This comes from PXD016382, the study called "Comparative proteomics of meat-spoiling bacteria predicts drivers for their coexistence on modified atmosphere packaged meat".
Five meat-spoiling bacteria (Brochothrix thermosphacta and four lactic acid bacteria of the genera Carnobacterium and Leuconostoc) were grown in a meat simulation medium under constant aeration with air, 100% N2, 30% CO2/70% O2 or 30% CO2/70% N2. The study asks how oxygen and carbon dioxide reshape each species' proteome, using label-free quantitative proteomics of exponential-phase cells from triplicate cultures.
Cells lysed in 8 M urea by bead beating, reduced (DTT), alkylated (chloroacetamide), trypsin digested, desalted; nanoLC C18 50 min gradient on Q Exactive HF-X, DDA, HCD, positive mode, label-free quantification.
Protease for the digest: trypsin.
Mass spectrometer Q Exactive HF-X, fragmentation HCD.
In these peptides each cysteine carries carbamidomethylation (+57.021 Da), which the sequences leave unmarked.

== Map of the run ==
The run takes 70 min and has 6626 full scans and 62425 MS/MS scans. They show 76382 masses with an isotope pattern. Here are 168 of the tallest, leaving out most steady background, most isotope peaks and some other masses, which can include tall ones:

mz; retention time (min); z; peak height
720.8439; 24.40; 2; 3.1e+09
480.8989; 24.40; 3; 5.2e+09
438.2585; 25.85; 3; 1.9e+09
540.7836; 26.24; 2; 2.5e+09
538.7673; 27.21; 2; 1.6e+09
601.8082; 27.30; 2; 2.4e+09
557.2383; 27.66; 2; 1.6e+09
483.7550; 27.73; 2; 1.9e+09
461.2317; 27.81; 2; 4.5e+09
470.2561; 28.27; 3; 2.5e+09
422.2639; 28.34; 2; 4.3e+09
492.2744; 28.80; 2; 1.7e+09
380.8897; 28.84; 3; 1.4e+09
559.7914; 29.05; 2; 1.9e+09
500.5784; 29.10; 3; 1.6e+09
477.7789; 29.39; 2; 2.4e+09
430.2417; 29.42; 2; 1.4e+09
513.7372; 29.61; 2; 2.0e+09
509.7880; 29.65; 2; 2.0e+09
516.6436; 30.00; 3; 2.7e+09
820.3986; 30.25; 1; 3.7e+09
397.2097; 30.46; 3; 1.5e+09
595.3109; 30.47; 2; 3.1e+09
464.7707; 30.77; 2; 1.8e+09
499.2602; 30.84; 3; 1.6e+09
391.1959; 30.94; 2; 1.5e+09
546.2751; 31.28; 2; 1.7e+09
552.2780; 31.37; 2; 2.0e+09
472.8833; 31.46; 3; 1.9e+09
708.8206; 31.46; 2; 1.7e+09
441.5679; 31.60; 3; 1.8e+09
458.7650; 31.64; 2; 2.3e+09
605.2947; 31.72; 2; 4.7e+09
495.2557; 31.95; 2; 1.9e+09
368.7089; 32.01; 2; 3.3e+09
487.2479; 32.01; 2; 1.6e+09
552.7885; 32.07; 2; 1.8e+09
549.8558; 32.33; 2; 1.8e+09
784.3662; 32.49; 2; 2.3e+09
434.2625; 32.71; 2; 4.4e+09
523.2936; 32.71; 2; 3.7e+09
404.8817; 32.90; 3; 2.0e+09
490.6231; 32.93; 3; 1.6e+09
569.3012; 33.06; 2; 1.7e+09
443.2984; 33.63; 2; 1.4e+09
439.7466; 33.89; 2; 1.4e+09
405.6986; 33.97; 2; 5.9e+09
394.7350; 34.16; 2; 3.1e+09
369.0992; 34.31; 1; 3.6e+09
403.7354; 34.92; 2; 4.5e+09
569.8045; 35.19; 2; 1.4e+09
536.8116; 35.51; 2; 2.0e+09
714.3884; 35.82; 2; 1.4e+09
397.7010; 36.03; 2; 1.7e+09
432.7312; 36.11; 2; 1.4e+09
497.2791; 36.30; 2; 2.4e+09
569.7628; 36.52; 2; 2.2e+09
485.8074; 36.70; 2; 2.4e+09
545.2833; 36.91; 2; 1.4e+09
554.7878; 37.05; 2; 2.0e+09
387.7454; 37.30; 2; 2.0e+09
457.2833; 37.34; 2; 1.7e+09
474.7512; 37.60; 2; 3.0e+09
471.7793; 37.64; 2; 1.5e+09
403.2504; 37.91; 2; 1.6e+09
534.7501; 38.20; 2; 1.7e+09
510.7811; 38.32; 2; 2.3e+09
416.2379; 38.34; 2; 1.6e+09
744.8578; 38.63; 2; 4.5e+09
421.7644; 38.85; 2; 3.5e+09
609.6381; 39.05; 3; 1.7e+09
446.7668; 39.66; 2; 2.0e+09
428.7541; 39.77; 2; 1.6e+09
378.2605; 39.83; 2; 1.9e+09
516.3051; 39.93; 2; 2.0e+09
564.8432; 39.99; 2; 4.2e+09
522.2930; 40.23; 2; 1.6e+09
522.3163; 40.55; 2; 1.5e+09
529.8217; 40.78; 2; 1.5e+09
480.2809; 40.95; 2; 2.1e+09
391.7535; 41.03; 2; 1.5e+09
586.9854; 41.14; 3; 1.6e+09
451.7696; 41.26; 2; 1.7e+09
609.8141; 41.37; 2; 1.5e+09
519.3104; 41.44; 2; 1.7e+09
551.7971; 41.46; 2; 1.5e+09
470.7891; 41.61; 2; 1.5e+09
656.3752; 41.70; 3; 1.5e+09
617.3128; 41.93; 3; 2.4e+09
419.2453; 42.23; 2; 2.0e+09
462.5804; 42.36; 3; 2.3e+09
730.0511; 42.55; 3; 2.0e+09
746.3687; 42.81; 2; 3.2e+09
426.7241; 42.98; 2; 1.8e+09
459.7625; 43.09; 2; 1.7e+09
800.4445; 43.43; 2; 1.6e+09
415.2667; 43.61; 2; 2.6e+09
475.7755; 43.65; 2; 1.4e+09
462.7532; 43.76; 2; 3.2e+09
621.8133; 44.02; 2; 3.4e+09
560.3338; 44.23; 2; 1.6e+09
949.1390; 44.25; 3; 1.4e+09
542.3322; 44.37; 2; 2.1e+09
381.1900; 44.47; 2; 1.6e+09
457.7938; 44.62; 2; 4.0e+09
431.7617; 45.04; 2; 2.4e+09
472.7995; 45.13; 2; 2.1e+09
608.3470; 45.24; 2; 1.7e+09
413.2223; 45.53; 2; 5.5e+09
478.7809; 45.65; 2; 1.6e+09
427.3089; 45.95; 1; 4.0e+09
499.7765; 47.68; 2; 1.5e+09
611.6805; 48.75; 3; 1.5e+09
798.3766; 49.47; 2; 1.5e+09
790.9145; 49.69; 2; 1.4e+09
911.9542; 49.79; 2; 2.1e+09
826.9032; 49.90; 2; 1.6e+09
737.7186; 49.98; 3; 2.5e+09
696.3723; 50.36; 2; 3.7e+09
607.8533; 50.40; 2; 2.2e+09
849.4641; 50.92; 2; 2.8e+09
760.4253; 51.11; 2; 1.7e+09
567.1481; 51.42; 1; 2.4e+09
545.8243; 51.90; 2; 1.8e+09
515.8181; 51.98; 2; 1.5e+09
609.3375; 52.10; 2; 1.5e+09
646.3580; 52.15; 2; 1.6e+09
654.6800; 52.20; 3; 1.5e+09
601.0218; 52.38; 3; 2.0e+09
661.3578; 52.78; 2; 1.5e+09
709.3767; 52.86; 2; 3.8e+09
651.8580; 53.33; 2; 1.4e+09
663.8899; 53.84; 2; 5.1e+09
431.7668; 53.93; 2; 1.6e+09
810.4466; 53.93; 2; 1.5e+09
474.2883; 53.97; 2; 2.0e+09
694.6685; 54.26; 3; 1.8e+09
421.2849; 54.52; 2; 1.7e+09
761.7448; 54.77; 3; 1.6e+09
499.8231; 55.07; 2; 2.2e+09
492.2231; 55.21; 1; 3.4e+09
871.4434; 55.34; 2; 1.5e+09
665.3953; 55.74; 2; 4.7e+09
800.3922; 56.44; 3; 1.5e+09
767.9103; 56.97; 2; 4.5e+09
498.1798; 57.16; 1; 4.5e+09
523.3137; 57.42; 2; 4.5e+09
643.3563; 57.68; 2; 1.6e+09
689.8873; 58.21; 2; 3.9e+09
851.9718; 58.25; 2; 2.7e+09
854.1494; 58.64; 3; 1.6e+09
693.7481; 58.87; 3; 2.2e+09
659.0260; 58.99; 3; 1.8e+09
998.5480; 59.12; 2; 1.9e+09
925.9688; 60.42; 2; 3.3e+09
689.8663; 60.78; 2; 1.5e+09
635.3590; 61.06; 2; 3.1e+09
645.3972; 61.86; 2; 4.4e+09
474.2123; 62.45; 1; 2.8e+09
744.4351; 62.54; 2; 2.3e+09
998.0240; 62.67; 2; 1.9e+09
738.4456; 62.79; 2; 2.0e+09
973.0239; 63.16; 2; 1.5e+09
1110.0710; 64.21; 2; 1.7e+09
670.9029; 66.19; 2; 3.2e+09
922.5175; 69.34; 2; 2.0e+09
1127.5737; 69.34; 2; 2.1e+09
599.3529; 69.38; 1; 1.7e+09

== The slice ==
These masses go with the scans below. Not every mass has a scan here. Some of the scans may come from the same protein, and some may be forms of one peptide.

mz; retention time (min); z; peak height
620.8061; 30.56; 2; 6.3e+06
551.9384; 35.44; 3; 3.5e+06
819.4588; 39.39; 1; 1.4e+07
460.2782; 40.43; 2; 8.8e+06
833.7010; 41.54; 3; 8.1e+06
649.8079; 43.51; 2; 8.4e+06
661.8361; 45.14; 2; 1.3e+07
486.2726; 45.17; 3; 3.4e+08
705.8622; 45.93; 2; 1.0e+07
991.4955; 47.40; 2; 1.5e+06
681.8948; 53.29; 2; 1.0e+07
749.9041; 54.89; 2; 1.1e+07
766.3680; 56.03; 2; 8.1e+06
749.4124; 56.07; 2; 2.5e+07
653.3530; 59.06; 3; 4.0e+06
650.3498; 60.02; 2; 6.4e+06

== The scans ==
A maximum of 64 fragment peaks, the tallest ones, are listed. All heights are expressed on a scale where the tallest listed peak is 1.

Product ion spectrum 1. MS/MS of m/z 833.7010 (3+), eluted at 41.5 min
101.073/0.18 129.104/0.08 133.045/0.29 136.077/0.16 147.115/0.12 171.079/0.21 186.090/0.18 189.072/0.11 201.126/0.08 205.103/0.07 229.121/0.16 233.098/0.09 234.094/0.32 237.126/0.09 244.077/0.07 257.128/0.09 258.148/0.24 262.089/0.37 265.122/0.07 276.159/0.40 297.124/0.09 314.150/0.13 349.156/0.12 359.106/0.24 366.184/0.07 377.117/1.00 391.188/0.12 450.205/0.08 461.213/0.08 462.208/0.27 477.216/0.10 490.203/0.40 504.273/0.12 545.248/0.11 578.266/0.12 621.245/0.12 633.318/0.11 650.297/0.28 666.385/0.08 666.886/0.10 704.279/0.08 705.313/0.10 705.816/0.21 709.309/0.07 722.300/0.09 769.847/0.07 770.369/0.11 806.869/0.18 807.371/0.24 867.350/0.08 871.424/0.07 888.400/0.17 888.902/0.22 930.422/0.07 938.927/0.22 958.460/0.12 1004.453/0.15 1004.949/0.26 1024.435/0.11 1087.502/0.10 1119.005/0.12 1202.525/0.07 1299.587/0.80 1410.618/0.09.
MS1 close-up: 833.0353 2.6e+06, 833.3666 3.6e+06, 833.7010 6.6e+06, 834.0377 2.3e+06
Candidate: CTDLMTYGQQPDESTHELDEK isolated at M+2
P(correct): 99%
Protein: Glyoxalase/bleomycin resistance/extradiol dioxygenase family protein (RAK27_09165, A0AAW9K217)
Marked peaks:
| m/z | ion |
|---|---|
| 101.073 | immonium Q |
| 129.104 | y1-H2O |
| 133.045 | a1 |
| 136.077 | immonium Y |
| 147.115 | y1 |
| 186.090 | internal-GQ |
| 201.126 | internal-DL-CO |
| 205.103 | internal-MT-CO |
| 229.121 | internal-DL |
| 233.098 | internal-MT |
| 234.094 | a2 |
| 237.126 | internal-TY-CO |
| 244.077 | b2-H2O |
| 257.128 | internal-QQ |
| 258.148 | y2-H2O |
| 262.089 | b2 |
| 265.122 | internal-TY |
| 276.159 | y2 |
| 314.150 | internal-GQQ |
| 349.156 | internal-YGQ |
| 359.106 | b3-H2O |
| 377.117 | b3 |
| 391.188 | y3 |
| 450.205 | internal-TYGQ |
| 461.213 | internal-TDLM |
| 462.208 | a4 |
| 477.216 | internal-YGQQ |
| 490.203 | b4 |
| 504.273 | y4 |
| 621.245 | b5 |
| 633.318 | y5 |
| 650.297 | y11²⁺ |
| 704.279 | b6-H2O |
| 705.816 | y12-NH3²⁺ |
| 722.300 | b6 |
| 769.847 | y13-NH3²⁺ |
| 806.869 | y14²⁺ |
| 807.371 | y14²⁺ 13C |
| 867.350 | b7-H2O |
| 871.424 | y7 |
| 888.400 | y15²⁺ |
| 888.902 | y15²⁺ 13C |
| 938.927 | y16²⁺ |
| 958.460 | y8 |
| 1004.453 | y17²⁺ |
| 1004.949 | y17²⁺ 13C |
| 1087.502 | y9 |
| 1202.525 | y10 |
| 1299.587 | y11 |
| 1410.618 | y12-NH3 |

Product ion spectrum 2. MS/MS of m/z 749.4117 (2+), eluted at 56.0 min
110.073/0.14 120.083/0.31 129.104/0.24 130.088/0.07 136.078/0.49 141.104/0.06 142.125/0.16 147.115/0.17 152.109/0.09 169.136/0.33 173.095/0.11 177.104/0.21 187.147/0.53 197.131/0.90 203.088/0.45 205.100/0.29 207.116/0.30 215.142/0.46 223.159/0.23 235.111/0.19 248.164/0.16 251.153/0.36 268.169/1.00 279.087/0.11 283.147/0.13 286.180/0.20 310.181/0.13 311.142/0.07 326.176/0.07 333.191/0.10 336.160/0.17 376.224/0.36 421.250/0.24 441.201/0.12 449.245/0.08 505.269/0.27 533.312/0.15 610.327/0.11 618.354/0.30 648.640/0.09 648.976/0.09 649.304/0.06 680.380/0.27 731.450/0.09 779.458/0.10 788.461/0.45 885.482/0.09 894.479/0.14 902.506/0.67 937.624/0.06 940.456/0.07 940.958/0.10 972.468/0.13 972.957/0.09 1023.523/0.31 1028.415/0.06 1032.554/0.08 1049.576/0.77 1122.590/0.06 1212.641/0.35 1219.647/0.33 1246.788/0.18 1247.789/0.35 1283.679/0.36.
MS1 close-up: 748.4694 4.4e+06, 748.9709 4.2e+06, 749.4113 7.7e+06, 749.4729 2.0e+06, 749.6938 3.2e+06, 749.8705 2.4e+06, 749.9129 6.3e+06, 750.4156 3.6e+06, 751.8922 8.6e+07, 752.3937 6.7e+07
Candidate: LTAYFNGLLEGATK
P(correct): 99%
Protein: Glyoxalase/bleomycin resistance/extradiol dioxygenase family protein (RAK27_09165, A0AAW9K217)
Marked peaks:
| m/z | ion |
|---|---|
| 120.083 | immonium F |
| 129.104 | y1-H2O |
| 130.088 | y1-NH3 |
| 136.078 | immonium Y |
| 147.115 | y1 |
| 173.095 | internal-TA |
| 187.147 | a2 |
| 197.131 | b2-H2O |
| 207.116 | internal-AY-CO |
| 215.142 | b2 |
| 235.111 | internal-AY |
| 248.164 | y2 |
| 268.169 | b3-H2O |
| 283.147 | internal-YF-CO |
| 286.180 | b3 |
| 311.142 | internal-YF |
| 336.160 | internal-TAY |
| 376.224 | y4 |
| 421.250 | a4 |
| 449.245 | b4 |
| 505.269 | y5 |
| 618.354 | y6 |
| 788.461 | y8 |
| 885.482 | y9-NH3 |
| 902.506 | y9 |
| 1032.554 | y10-NH3 |
| 1049.576 | y10 |
| 1122.590 | b10 |
| 1212.641 | y11 |
| 1283.679 | y12 |

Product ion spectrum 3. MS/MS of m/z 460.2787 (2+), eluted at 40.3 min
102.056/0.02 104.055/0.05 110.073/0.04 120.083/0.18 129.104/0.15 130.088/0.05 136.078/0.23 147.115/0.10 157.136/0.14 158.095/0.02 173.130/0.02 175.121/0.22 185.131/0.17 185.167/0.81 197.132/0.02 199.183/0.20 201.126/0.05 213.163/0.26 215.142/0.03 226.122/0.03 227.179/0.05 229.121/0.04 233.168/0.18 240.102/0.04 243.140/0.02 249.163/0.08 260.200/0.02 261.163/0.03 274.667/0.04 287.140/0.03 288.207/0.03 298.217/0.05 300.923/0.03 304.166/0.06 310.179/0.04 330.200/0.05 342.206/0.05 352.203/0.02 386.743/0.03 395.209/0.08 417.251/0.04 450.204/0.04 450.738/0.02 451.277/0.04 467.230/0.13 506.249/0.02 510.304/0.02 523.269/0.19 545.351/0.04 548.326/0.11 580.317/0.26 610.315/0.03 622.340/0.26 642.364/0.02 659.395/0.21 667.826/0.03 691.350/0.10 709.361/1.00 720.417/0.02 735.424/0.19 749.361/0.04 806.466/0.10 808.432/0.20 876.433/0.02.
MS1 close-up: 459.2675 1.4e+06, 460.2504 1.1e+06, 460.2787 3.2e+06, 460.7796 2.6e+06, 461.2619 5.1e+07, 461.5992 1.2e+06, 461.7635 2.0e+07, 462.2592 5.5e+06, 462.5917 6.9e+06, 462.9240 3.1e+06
Candidate: LAIVQGYR
P(correct): 99%
Protein: Aldo/keto reductase (RAK27_12590, A0AAW9KBF8)
Marked peaks:
| m/z | ion |
|---|---|
| 136.078 | immonium Y |
| 157.136 | a2 |
| 158.095 | y1-NH3 |
| 175.121 | y1 |
| 185.131 | b2 |
| 298.217 | b3 |
| 395.209 | y3 |
| 451.277 | parent-H2O²⁺ |
| 523.269 | y4 |
| 622.340 | y5 |
| 735.424 | y6 |
| 806.466 | y7 |
Probable co-eluting peptide: LVELYER [z=2] - b2 213.163, y2 304.166, b3 342.206, y3 467.230, y4 580.317, y5 709.361, y6 808.432

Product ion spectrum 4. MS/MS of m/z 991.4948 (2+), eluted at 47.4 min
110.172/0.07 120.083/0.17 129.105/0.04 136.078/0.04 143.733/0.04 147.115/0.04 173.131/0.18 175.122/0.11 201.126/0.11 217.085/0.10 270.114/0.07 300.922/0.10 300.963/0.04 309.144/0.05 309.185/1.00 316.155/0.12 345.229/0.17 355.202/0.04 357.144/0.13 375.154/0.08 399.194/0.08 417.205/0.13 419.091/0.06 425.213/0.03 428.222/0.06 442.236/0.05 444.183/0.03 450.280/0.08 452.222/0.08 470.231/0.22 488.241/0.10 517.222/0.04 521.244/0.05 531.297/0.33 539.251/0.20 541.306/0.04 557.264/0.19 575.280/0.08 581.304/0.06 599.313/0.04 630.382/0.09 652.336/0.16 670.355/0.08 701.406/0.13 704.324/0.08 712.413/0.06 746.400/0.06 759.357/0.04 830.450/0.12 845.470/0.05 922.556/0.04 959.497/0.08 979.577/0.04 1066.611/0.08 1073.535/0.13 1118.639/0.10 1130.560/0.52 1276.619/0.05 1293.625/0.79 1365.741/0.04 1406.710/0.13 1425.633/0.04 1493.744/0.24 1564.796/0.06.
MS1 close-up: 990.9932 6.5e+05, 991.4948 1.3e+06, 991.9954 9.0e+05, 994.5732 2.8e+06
Candidate: SIDTASIYGNEEAVGEGIR isolated at M+1
P(correct): 99%
Protein: Aldo/keto reductase (RAK27_12590, A0AAW9KBF8)
Marked peaks:
| m/z | ion |
|---|---|
| 136.078 | immonium Y |
| 173.131 | a2 |
| 175.122 | y1 |
| 201.126 | b2 |
| 217.085 | internal-DT |
| 316.155 | b3 |
| 345.229 | y3 |
| 375.154 | internal-DTAS |
| 399.194 | b4-H2O |
| 417.205 | b4 |
| 470.231 | b5-H2O |
| 488.241 | b5 |
| 531.297 | y5 |
| 557.264 | b6-H2O |
| 575.280 | b6 |
| 670.355 | b7-H2O |
| 701.406 | y7 |
| 830.450 | y8 |
| 959.497 | y9 |
| 1073.535 | y10 |
| 1130.560 | y11 |
| 1293.625 | y12 |
| 1406.710 | y13 |
| 1493.744 | y14 |
| 1564.796 | y15 |

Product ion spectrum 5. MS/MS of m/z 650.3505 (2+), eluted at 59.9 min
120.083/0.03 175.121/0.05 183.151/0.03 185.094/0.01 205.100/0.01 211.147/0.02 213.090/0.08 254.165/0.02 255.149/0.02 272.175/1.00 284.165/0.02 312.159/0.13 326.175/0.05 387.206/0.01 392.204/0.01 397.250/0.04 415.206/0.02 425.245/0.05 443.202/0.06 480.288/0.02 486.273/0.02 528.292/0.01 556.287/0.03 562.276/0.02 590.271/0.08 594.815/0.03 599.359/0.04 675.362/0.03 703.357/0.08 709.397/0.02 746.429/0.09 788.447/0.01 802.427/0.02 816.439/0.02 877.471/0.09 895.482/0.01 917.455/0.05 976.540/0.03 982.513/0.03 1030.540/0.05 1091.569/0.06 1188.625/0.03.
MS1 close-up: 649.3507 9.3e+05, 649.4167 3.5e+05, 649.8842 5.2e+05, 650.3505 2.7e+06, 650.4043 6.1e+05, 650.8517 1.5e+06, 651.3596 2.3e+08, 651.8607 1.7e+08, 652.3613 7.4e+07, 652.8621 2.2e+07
Candidate: FGISWSFNLTK
P(correct): 90%
Protein: Glyoxalase/bleomycin resistance/extradiol dioxygenase family protein (RAK27_09165, A0AAW9K217)
Marked peaks:
| m/z | ion |
|---|---|
| 120.083 | immonium F |
| 205.100 | b2 |
| 387.206 | b4-H2O |
| 709.397 | y6 |
| 877.471 | y7-H2O |
| 895.482 | y7 |
| 982.513 | y8 |

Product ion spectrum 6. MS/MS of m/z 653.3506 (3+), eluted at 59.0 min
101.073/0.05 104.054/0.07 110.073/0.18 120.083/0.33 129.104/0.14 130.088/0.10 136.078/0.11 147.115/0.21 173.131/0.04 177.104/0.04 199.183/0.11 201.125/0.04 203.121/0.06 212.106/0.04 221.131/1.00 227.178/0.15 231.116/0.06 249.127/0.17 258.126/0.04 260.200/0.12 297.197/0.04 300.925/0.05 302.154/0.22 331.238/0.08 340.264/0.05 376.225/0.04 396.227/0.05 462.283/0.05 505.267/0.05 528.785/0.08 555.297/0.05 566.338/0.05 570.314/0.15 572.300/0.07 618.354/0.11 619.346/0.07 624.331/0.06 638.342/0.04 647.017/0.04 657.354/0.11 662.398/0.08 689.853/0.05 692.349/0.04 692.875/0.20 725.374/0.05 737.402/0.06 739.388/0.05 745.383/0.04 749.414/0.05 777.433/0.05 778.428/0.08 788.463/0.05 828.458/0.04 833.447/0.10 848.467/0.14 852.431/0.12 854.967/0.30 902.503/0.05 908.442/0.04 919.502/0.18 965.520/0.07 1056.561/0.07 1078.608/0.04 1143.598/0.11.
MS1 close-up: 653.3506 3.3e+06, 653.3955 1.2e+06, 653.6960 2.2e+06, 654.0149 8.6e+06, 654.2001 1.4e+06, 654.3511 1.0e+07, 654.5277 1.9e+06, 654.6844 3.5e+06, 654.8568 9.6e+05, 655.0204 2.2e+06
Candidate: DSEKLTAYFNGLLEGATK isolated at M+1
P(correct): 90%
Protein: Glyoxalase/bleomycin resistance/extradiol dioxygenase family protein (RAK27_09165, A0AAW9K217)
Marked peaks:
| m/z | ion |
|---|---|
| 120.083 | immonium F |
| 129.104 | y1-H2O |
| 130.088 | y1-NH3 |
| 136.078 | immonium Y |
| 147.115 | y1 |
| 376.225 | y4 |
| 505.267 | y5 |
| 618.354 | y6 |
| 647.017 | parent-H2O³⁺ |
| 692.875 | y13²⁺ |
| 745.383 | b7 |
| 749.414 | y14²⁺ |
| 788.463 | y8 |
| 902.503 | y9 |
| 908.442 | b8 |

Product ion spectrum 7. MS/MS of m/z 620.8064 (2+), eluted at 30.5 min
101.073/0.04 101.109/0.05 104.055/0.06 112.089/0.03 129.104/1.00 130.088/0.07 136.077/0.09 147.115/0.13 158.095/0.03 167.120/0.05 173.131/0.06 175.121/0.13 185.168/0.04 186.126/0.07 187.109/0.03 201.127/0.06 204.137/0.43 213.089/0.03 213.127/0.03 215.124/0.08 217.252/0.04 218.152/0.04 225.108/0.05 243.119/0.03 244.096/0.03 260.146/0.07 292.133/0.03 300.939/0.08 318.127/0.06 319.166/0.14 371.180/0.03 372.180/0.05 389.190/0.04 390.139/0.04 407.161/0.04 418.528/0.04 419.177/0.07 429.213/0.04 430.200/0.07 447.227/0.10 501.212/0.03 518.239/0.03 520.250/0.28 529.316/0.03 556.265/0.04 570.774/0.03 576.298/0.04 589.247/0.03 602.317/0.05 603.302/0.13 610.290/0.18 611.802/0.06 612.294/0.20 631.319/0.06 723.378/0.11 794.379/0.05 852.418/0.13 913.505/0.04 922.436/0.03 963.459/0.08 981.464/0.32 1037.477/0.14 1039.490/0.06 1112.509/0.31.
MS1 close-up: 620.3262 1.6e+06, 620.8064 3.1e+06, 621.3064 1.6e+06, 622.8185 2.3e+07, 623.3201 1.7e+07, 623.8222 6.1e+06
Candidate: KMEELYQDGK
P(correct): 99%
Protein: Aldo/keto reductase (RAK27_12590, A0AAW9KBF8)
Marked peaks:
| m/z | ion |
|---|---|
| 101.073 | immonium Q |
| 101.109 | a1 |
| 104.055 | immonium M |
| 129.104 | y1-H2O |
| 130.088 | y1-NH3 |
| 136.077 | immonium Y |
| 147.115 | y1 |
| 186.126 | y2-H2O |
| 187.109 | y2-NH3 |
| 204.137 | y2 |
| 243.119 | b2-NH3 |
| 244.096 | internal-QD |
| 260.146 | b2 |
| 292.133 | internal-YQ |
| 319.166 | y3 |
| 371.180 | b3-H2O |
| 372.180 | internal-EEL |
| 389.190 | b3 |
| 390.139 | internal-MEE |
| 407.161 | internal-YQD |
| 429.213 | y4-H2O |
| 430.200 | y4-NH3 |
| 447.227 | y4 |
| 501.212 | b4-NH3 |
| 518.239 | b4 |
| 520.250 | internal-LYQD |
| 610.290 | y5 |
| 611.802 | parent-H2O²⁺ |
| 612.294 | parent-NH3²⁺ |
| 631.319 | b5 |
| 723.378 | y6 |
| 794.379 | b6 |
| 852.418 | y7 |
| 922.436 | b7 |
| 963.459 | y8-H2O |
| 981.464 | y8 |
| 1037.477 | b8 |
| 1112.509 | y9 |

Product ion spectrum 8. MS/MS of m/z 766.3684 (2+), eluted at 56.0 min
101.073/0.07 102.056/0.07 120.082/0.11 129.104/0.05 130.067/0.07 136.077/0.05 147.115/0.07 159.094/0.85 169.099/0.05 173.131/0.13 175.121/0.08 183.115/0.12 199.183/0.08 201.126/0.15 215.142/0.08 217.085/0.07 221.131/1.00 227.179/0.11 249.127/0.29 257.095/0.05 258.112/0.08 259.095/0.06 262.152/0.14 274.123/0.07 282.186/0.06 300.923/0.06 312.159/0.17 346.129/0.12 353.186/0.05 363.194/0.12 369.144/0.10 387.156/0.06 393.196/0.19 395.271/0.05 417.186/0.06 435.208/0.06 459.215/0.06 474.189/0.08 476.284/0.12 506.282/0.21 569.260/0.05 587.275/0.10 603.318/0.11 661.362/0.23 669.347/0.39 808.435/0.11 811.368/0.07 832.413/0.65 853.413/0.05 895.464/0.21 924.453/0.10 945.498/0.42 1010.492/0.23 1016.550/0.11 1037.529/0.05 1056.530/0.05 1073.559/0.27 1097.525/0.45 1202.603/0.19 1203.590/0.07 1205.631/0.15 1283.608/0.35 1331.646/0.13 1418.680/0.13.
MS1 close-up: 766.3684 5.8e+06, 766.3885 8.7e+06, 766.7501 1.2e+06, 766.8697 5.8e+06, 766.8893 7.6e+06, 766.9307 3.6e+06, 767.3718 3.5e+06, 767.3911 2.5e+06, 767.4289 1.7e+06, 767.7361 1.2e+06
Candidate: TFWSDSFGQLTDK
P(correct): 99%
Protein: Glyoxalase/bleomycin resistance/extradiol dioxygenase family protein (RAK27_09165, A0AAW9K217)
Marked peaks:
| m/z | ion |
|---|---|
| 101.073 | immonium Q |
| 120.082 | immonium F |
| 129.104 | y1-H2O |
| 147.115 | y1 |
| 159.094 | immonium W |
| 215.142 | internal-LT |
| 217.085 | internal-TD |
| 221.131 | a2 |
| 249.127 | b2 |
| 274.123 | internal-WS |
| 363.194 | y3 |
| 435.208 | b3 |
| 661.362 | y6 |
| 808.435 | y7 |
| 895.464 | y8 |
| 1010.492 | y9 |
| 1097.525 | y10 |
| 1283.608 | y11 |
Probable co-eluting peptide: ISEEQLYYLMSR [z=2] - y1 175.121, b2 201.126, y2 262.152, y3 393.196, b4 459.215, y4 506.282, b5 587.275, y5 669.347, y6 832.413, y7 945.498, y8 1073.559, y9 1202.603, y10 1331.646, y11 1418.680

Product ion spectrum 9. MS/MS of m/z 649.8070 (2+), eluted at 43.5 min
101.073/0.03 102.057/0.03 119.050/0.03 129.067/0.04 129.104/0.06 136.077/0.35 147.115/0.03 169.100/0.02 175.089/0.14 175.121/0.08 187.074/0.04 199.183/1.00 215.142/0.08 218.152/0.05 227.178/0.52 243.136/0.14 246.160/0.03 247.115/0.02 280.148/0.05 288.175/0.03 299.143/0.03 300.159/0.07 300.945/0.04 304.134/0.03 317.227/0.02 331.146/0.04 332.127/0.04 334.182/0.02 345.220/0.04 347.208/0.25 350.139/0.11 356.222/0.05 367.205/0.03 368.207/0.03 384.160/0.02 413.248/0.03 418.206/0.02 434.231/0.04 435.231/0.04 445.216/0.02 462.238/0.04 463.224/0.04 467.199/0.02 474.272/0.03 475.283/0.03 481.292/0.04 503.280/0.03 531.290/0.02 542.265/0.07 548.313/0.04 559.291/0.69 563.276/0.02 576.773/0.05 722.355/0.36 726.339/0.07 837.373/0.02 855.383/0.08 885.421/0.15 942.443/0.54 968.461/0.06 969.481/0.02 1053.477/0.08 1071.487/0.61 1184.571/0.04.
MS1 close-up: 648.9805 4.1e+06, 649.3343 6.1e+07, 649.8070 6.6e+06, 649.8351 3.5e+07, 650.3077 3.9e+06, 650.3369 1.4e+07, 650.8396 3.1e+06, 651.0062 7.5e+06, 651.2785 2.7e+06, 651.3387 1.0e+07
Candidate: unknown

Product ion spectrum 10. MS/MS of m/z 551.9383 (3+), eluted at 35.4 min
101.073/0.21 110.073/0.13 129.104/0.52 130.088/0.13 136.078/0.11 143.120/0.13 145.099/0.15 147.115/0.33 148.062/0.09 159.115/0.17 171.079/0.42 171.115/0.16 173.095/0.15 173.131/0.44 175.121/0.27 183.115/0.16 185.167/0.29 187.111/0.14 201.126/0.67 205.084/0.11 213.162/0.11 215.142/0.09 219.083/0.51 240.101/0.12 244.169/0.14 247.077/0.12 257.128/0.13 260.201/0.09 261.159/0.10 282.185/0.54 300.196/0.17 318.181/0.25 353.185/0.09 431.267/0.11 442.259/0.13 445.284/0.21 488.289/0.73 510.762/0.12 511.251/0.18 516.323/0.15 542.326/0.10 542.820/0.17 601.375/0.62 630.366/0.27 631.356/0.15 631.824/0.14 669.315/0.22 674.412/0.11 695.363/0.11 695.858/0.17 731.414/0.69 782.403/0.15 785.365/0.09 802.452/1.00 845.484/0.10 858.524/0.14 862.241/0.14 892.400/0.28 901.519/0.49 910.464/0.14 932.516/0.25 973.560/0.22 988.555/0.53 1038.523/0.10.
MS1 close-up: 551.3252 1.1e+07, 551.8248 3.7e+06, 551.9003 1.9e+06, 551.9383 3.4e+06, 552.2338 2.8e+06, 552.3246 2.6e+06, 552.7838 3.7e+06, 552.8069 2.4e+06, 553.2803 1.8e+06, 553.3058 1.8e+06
Candidate: DMQQIQQLNENHR
P(correct): 99%
Protein: Aldo/keto reductase (RAK27_12590, A0AAW9KBF8)
Marked peaks:
| m/z | ion |
|---|---|
| 101.073 | immonium Q |
| 110.073 | immonium H |
| 175.121 | y1 |
| 219.083 | a2 |
| 247.077 | b2 |
| 510.762 | y8-H2O²⁺ |
| 511.251 | y8-NH3²⁺ |
| 631.824 | y10-NH3²⁺ |
| 669.315 | y5 |
| 695.363 | y11-H2O²⁺ |
| 695.858 | y11-NH3²⁺ |
| 782.403 | y6 |
| 910.464 | y7 |
| 1038.523 | y8 |

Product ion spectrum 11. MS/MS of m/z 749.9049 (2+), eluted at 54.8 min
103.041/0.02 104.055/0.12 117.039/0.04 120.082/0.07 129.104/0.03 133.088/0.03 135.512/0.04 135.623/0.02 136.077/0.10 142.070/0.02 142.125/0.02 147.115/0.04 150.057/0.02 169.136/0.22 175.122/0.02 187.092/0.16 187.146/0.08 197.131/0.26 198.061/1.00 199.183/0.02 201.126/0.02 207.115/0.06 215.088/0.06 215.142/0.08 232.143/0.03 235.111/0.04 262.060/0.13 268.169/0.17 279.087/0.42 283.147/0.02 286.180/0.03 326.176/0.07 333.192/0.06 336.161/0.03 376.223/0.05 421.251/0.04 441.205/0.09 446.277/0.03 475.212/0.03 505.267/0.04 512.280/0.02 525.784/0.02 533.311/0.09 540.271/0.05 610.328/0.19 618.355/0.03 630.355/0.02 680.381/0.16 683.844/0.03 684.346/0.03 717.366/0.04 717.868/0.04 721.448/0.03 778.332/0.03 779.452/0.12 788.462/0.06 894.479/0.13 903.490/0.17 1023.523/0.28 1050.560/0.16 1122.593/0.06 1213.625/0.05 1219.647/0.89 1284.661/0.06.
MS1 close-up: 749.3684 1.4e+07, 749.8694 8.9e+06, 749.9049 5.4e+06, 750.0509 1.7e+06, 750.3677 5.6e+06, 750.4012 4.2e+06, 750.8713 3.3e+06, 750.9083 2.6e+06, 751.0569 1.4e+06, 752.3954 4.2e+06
Relative to scan 2, the neutral mass is about 0.99 Da heavier. Recurring here: scan 2's b2, b3, y1, y4, y5, y6 and y8. Shifted by that mass: scan 2's y9 to 903.490, y10 to 1050.560, y11 to 1213.625, y12 to 1284.661.
Candidate: LTAYFN[Deamidated]GLLEGATK
P(correct): 99%
Protein: Glyoxalase/bleomycin resistance/extradiol dioxygenase family protein (RAK27_09165, A0AAW9K217)
Marked peaks:
| m/z | ion |
|---|---|
| 120.082 | immonium F |
| 129.104 | y1-H2O |
| 136.077 | immonium Y |
| 147.115 | y1 |
| 187.146 | a2 |
| 197.131 | b2-H2O |
| 215.142 | b2 |
| 268.169 | b3-H2O |
| 286.180 | b3 |
| 336.161 | internal-TAY |
| 376.223 | y4 |
| 505.267 | y5 |
| 525.784 | y10²⁺ |
| 618.355 | y6 |
| 788.462 | y8 |
| 903.490 | y9 |
| 1050.560 | y10 |
| 1213.625 | y11 |
| 1284.661 | y12 |

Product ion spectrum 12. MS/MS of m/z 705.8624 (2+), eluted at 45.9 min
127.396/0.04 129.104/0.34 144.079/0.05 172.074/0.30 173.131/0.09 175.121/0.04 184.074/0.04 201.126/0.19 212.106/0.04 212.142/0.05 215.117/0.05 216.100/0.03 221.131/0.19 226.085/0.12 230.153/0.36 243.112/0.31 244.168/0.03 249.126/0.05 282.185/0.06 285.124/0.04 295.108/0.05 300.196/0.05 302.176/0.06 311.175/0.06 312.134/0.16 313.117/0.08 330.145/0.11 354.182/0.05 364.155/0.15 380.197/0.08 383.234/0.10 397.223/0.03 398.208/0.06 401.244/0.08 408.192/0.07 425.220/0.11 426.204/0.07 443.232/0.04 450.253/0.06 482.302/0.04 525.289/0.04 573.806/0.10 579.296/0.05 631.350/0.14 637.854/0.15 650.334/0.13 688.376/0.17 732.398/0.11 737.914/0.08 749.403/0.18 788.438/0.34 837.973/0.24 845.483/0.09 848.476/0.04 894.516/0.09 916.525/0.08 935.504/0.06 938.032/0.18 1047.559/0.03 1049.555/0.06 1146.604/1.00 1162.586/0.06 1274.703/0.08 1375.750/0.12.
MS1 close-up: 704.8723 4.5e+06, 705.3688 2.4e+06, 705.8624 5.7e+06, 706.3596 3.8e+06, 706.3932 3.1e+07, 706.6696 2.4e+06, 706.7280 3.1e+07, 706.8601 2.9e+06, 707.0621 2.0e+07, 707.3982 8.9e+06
Candidate: TFDMALTPNTATK
P(correct): 99%
Protein: WxL domain-containing protein (RAK27_13220, A0AAW9JVK1)
Marked peaks:
| m/z | ion |
|---|---|
| 129.104 | y1-H2O |
| 221.131 | a2 |
| 230.153 | y2-H2O |
| 249.126 | b2 |
| 302.176 | y3-NH3 |
| 364.155 | b3 |
| 450.253 | y9-NH3²⁺ |
| 631.350 | y6 |
| 732.398 | y7 |
| 845.483 | y8 |
| 916.525 | y9 |
| 1047.559 | y10 |
| 1162.586 | y11 |
Probable co-eluting peptide: NGASLVTVTKPNSVVAEQFR [z=3] - b2 172.074, y1 175.121, b3 243.112, b4 330.145, b5 443.232, y4 579.296, y5 650.334, y6 749.403, y7 848.476, y8 935.504, y9 1049.555, y10 1146.604, y11 1274.703, y12 1375.750

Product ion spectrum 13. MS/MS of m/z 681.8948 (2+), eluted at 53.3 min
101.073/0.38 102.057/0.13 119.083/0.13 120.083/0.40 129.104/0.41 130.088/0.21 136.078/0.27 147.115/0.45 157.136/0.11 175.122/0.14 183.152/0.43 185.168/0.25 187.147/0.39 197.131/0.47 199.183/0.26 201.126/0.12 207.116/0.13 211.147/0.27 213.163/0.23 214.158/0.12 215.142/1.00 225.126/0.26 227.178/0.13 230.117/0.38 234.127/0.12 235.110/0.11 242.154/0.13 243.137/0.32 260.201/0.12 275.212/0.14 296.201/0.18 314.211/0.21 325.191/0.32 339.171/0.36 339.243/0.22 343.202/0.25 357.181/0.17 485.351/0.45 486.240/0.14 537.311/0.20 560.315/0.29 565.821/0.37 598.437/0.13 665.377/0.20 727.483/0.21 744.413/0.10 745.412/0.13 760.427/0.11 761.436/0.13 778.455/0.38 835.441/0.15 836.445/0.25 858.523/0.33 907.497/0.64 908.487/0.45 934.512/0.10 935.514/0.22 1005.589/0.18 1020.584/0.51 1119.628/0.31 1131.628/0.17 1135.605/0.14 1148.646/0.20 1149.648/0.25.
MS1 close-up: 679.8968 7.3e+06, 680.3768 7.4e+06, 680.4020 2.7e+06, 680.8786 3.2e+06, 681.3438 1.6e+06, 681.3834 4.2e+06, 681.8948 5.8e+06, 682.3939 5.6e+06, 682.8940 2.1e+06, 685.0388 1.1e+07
Candidate: LTQLELQNYLK
P(correct): 99%
Protein: Aldo/keto reductase (RAK27_12590, A0AAW9KBF8)
Marked peaks:
| m/z | ion |
|---|---|
| 101.073 | immonium Q |
| 102.057 | immonium E |
| 129.104 | y1-H2O |
| 130.088 | y1-NH3 |
| 136.078 | immonium Y |
| 147.115 | y1 |
| 187.147 | a2 |
| 197.131 | b2-H2O |
| 215.142 | b2 |
| 260.201 | y2 |
| 325.191 | b3-H2O |
| 343.202 | b3 |
| 537.311 | y4 |
| 565.821 | y9-H2O²⁺ |
| 665.377 | y5 |
| 761.436 | y6-NH3 |
| 778.455 | y6 |
| 907.497 | y7 |
| 1020.584 | y8 |
| 1131.628 | y9-NH3 |
| 1148.646 | y9 |
| 1149.648 | y9 13C |

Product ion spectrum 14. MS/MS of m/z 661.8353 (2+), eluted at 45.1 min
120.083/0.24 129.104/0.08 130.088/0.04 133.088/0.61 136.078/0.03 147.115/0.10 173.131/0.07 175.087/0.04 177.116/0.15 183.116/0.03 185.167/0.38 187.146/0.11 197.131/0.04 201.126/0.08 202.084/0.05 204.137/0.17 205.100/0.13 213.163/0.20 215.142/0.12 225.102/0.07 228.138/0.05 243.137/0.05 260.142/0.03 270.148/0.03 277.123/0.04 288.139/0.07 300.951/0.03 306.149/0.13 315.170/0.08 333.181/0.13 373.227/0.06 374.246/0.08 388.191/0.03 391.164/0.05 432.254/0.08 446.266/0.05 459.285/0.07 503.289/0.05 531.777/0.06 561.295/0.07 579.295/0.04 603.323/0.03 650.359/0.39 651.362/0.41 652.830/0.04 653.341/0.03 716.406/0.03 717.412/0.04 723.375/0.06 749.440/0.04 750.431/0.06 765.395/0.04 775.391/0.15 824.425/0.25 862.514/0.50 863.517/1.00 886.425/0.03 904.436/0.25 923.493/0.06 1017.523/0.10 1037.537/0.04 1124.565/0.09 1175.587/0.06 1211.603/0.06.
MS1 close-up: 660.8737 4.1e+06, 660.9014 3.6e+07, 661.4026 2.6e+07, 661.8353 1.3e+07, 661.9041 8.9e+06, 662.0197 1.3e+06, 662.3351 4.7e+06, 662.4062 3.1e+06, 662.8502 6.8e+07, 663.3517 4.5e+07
Candidate: FGTLEDVEVEGK
P(correct): 99%
Protein: WxL domain-containing protein (RAK27_13220, A0AAW9JVK1)
Marked peaks:
| m/z | ion |
|---|---|
| 120.083 | immonium F |
| 129.104 | y1-H2O |
| 130.088 | y1-NH3 |
| 147.115 | y1 |
| 204.137 | y2 |
| 205.100 | b2 |
| 288.139 | b3-H2O |
| 306.149 | b3 |
| 315.170 | y3-H2O |
| 333.181 | y3 |
| 432.254 | y4 |
| 561.295 | y5 |
| 579.295 | y11-H2O²⁺ |
| 652.830 | parent-H2O²⁺ |
| 775.391 | y7 |
| 886.425 | y8-H2O |
| 904.436 | y8 |
| 1017.523 | y9 |
| 1175.587 | y11 |

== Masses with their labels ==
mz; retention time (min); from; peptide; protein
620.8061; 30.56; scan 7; KMEELYQDGK; Aldo/keto reductase (A0AAW9KBF8)
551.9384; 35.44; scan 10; DMQQIQQLNENHR; Aldo/keto reductase (A0AAW9KBF8)
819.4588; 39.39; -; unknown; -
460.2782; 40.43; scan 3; LAIVQGYR; Aldo/keto reductase (A0AAW9KBF8)
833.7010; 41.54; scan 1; CTDLMTYGQQPDESTHELDEK isolated at M+2; Glyoxalase/bleomycin resistance/extradiol dioxygenase family protein (A0AAW9K217)
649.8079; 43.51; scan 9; unknown; -
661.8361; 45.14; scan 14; FGTLEDVEVEGK; WxL domain-containing protein (A0AAW9JVK1)
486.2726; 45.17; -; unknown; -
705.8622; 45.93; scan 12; TFDMALTPNTATK; WxL domain-containing protein (A0AAW9JVK1)
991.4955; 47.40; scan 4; SIDTASIYGNEEAVGEGIR isolated at M+1; Aldo/keto reductase (A0AAW9KBF8)
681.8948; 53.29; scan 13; LTQLELQNYLK; Aldo/keto reductase (A0AAW9KBF8)
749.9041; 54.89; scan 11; LTAYFN[Deamidated]GLLEGATK; Glyoxalase/bleomycin resistance/extradiol dioxygenase family protein (A0AAW9K217)
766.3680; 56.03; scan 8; TFWSDSFGQLTDK; Glyoxalase/bleomycin resistance/extradiol dioxygenase family protein (A0AAW9K217)
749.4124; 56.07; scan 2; LTAYFNGLLEGATK; Glyoxalase/bleomycin resistance/extradiol dioxygenase family protein (A0AAW9K217)
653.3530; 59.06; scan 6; DSEKLTAYFNGLLEGATK isolated at M+1; Glyoxalase/bleomycin resistance/extradiol dioxygenase family protein (A0AAW9K217)
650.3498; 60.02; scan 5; FGISWSFNLTK; Glyoxalase/bleomycin resistance/extradiol dioxygenase family protein (A0AAW9K217)

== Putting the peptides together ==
- Scans 1, 2, 5, 6, 8 and 11: 5 peptides of Glyoxalase/bleomycin resistance/extradiol dioxygenase family protein (RAK27_09165, A0AAW9K217). These scans cover residues 28-48, 92-109 and 116-139 of its 139 residues.
- Scans 3, 4, 7, 10 and 13: 5 peptides of Aldo/keto reductase (RAK27_12590, A0AAW9KBF8). These scans cover residues 39-65, 129-138, 174-184 and 258-270 of its 280 residues.
- Scans 12 and 14: 2 peptides of WxL domain-containing protein (RAK27_13220, A0AAW9JVK1). These scans cover residues 187-199 and 216-227 of its 265 residues.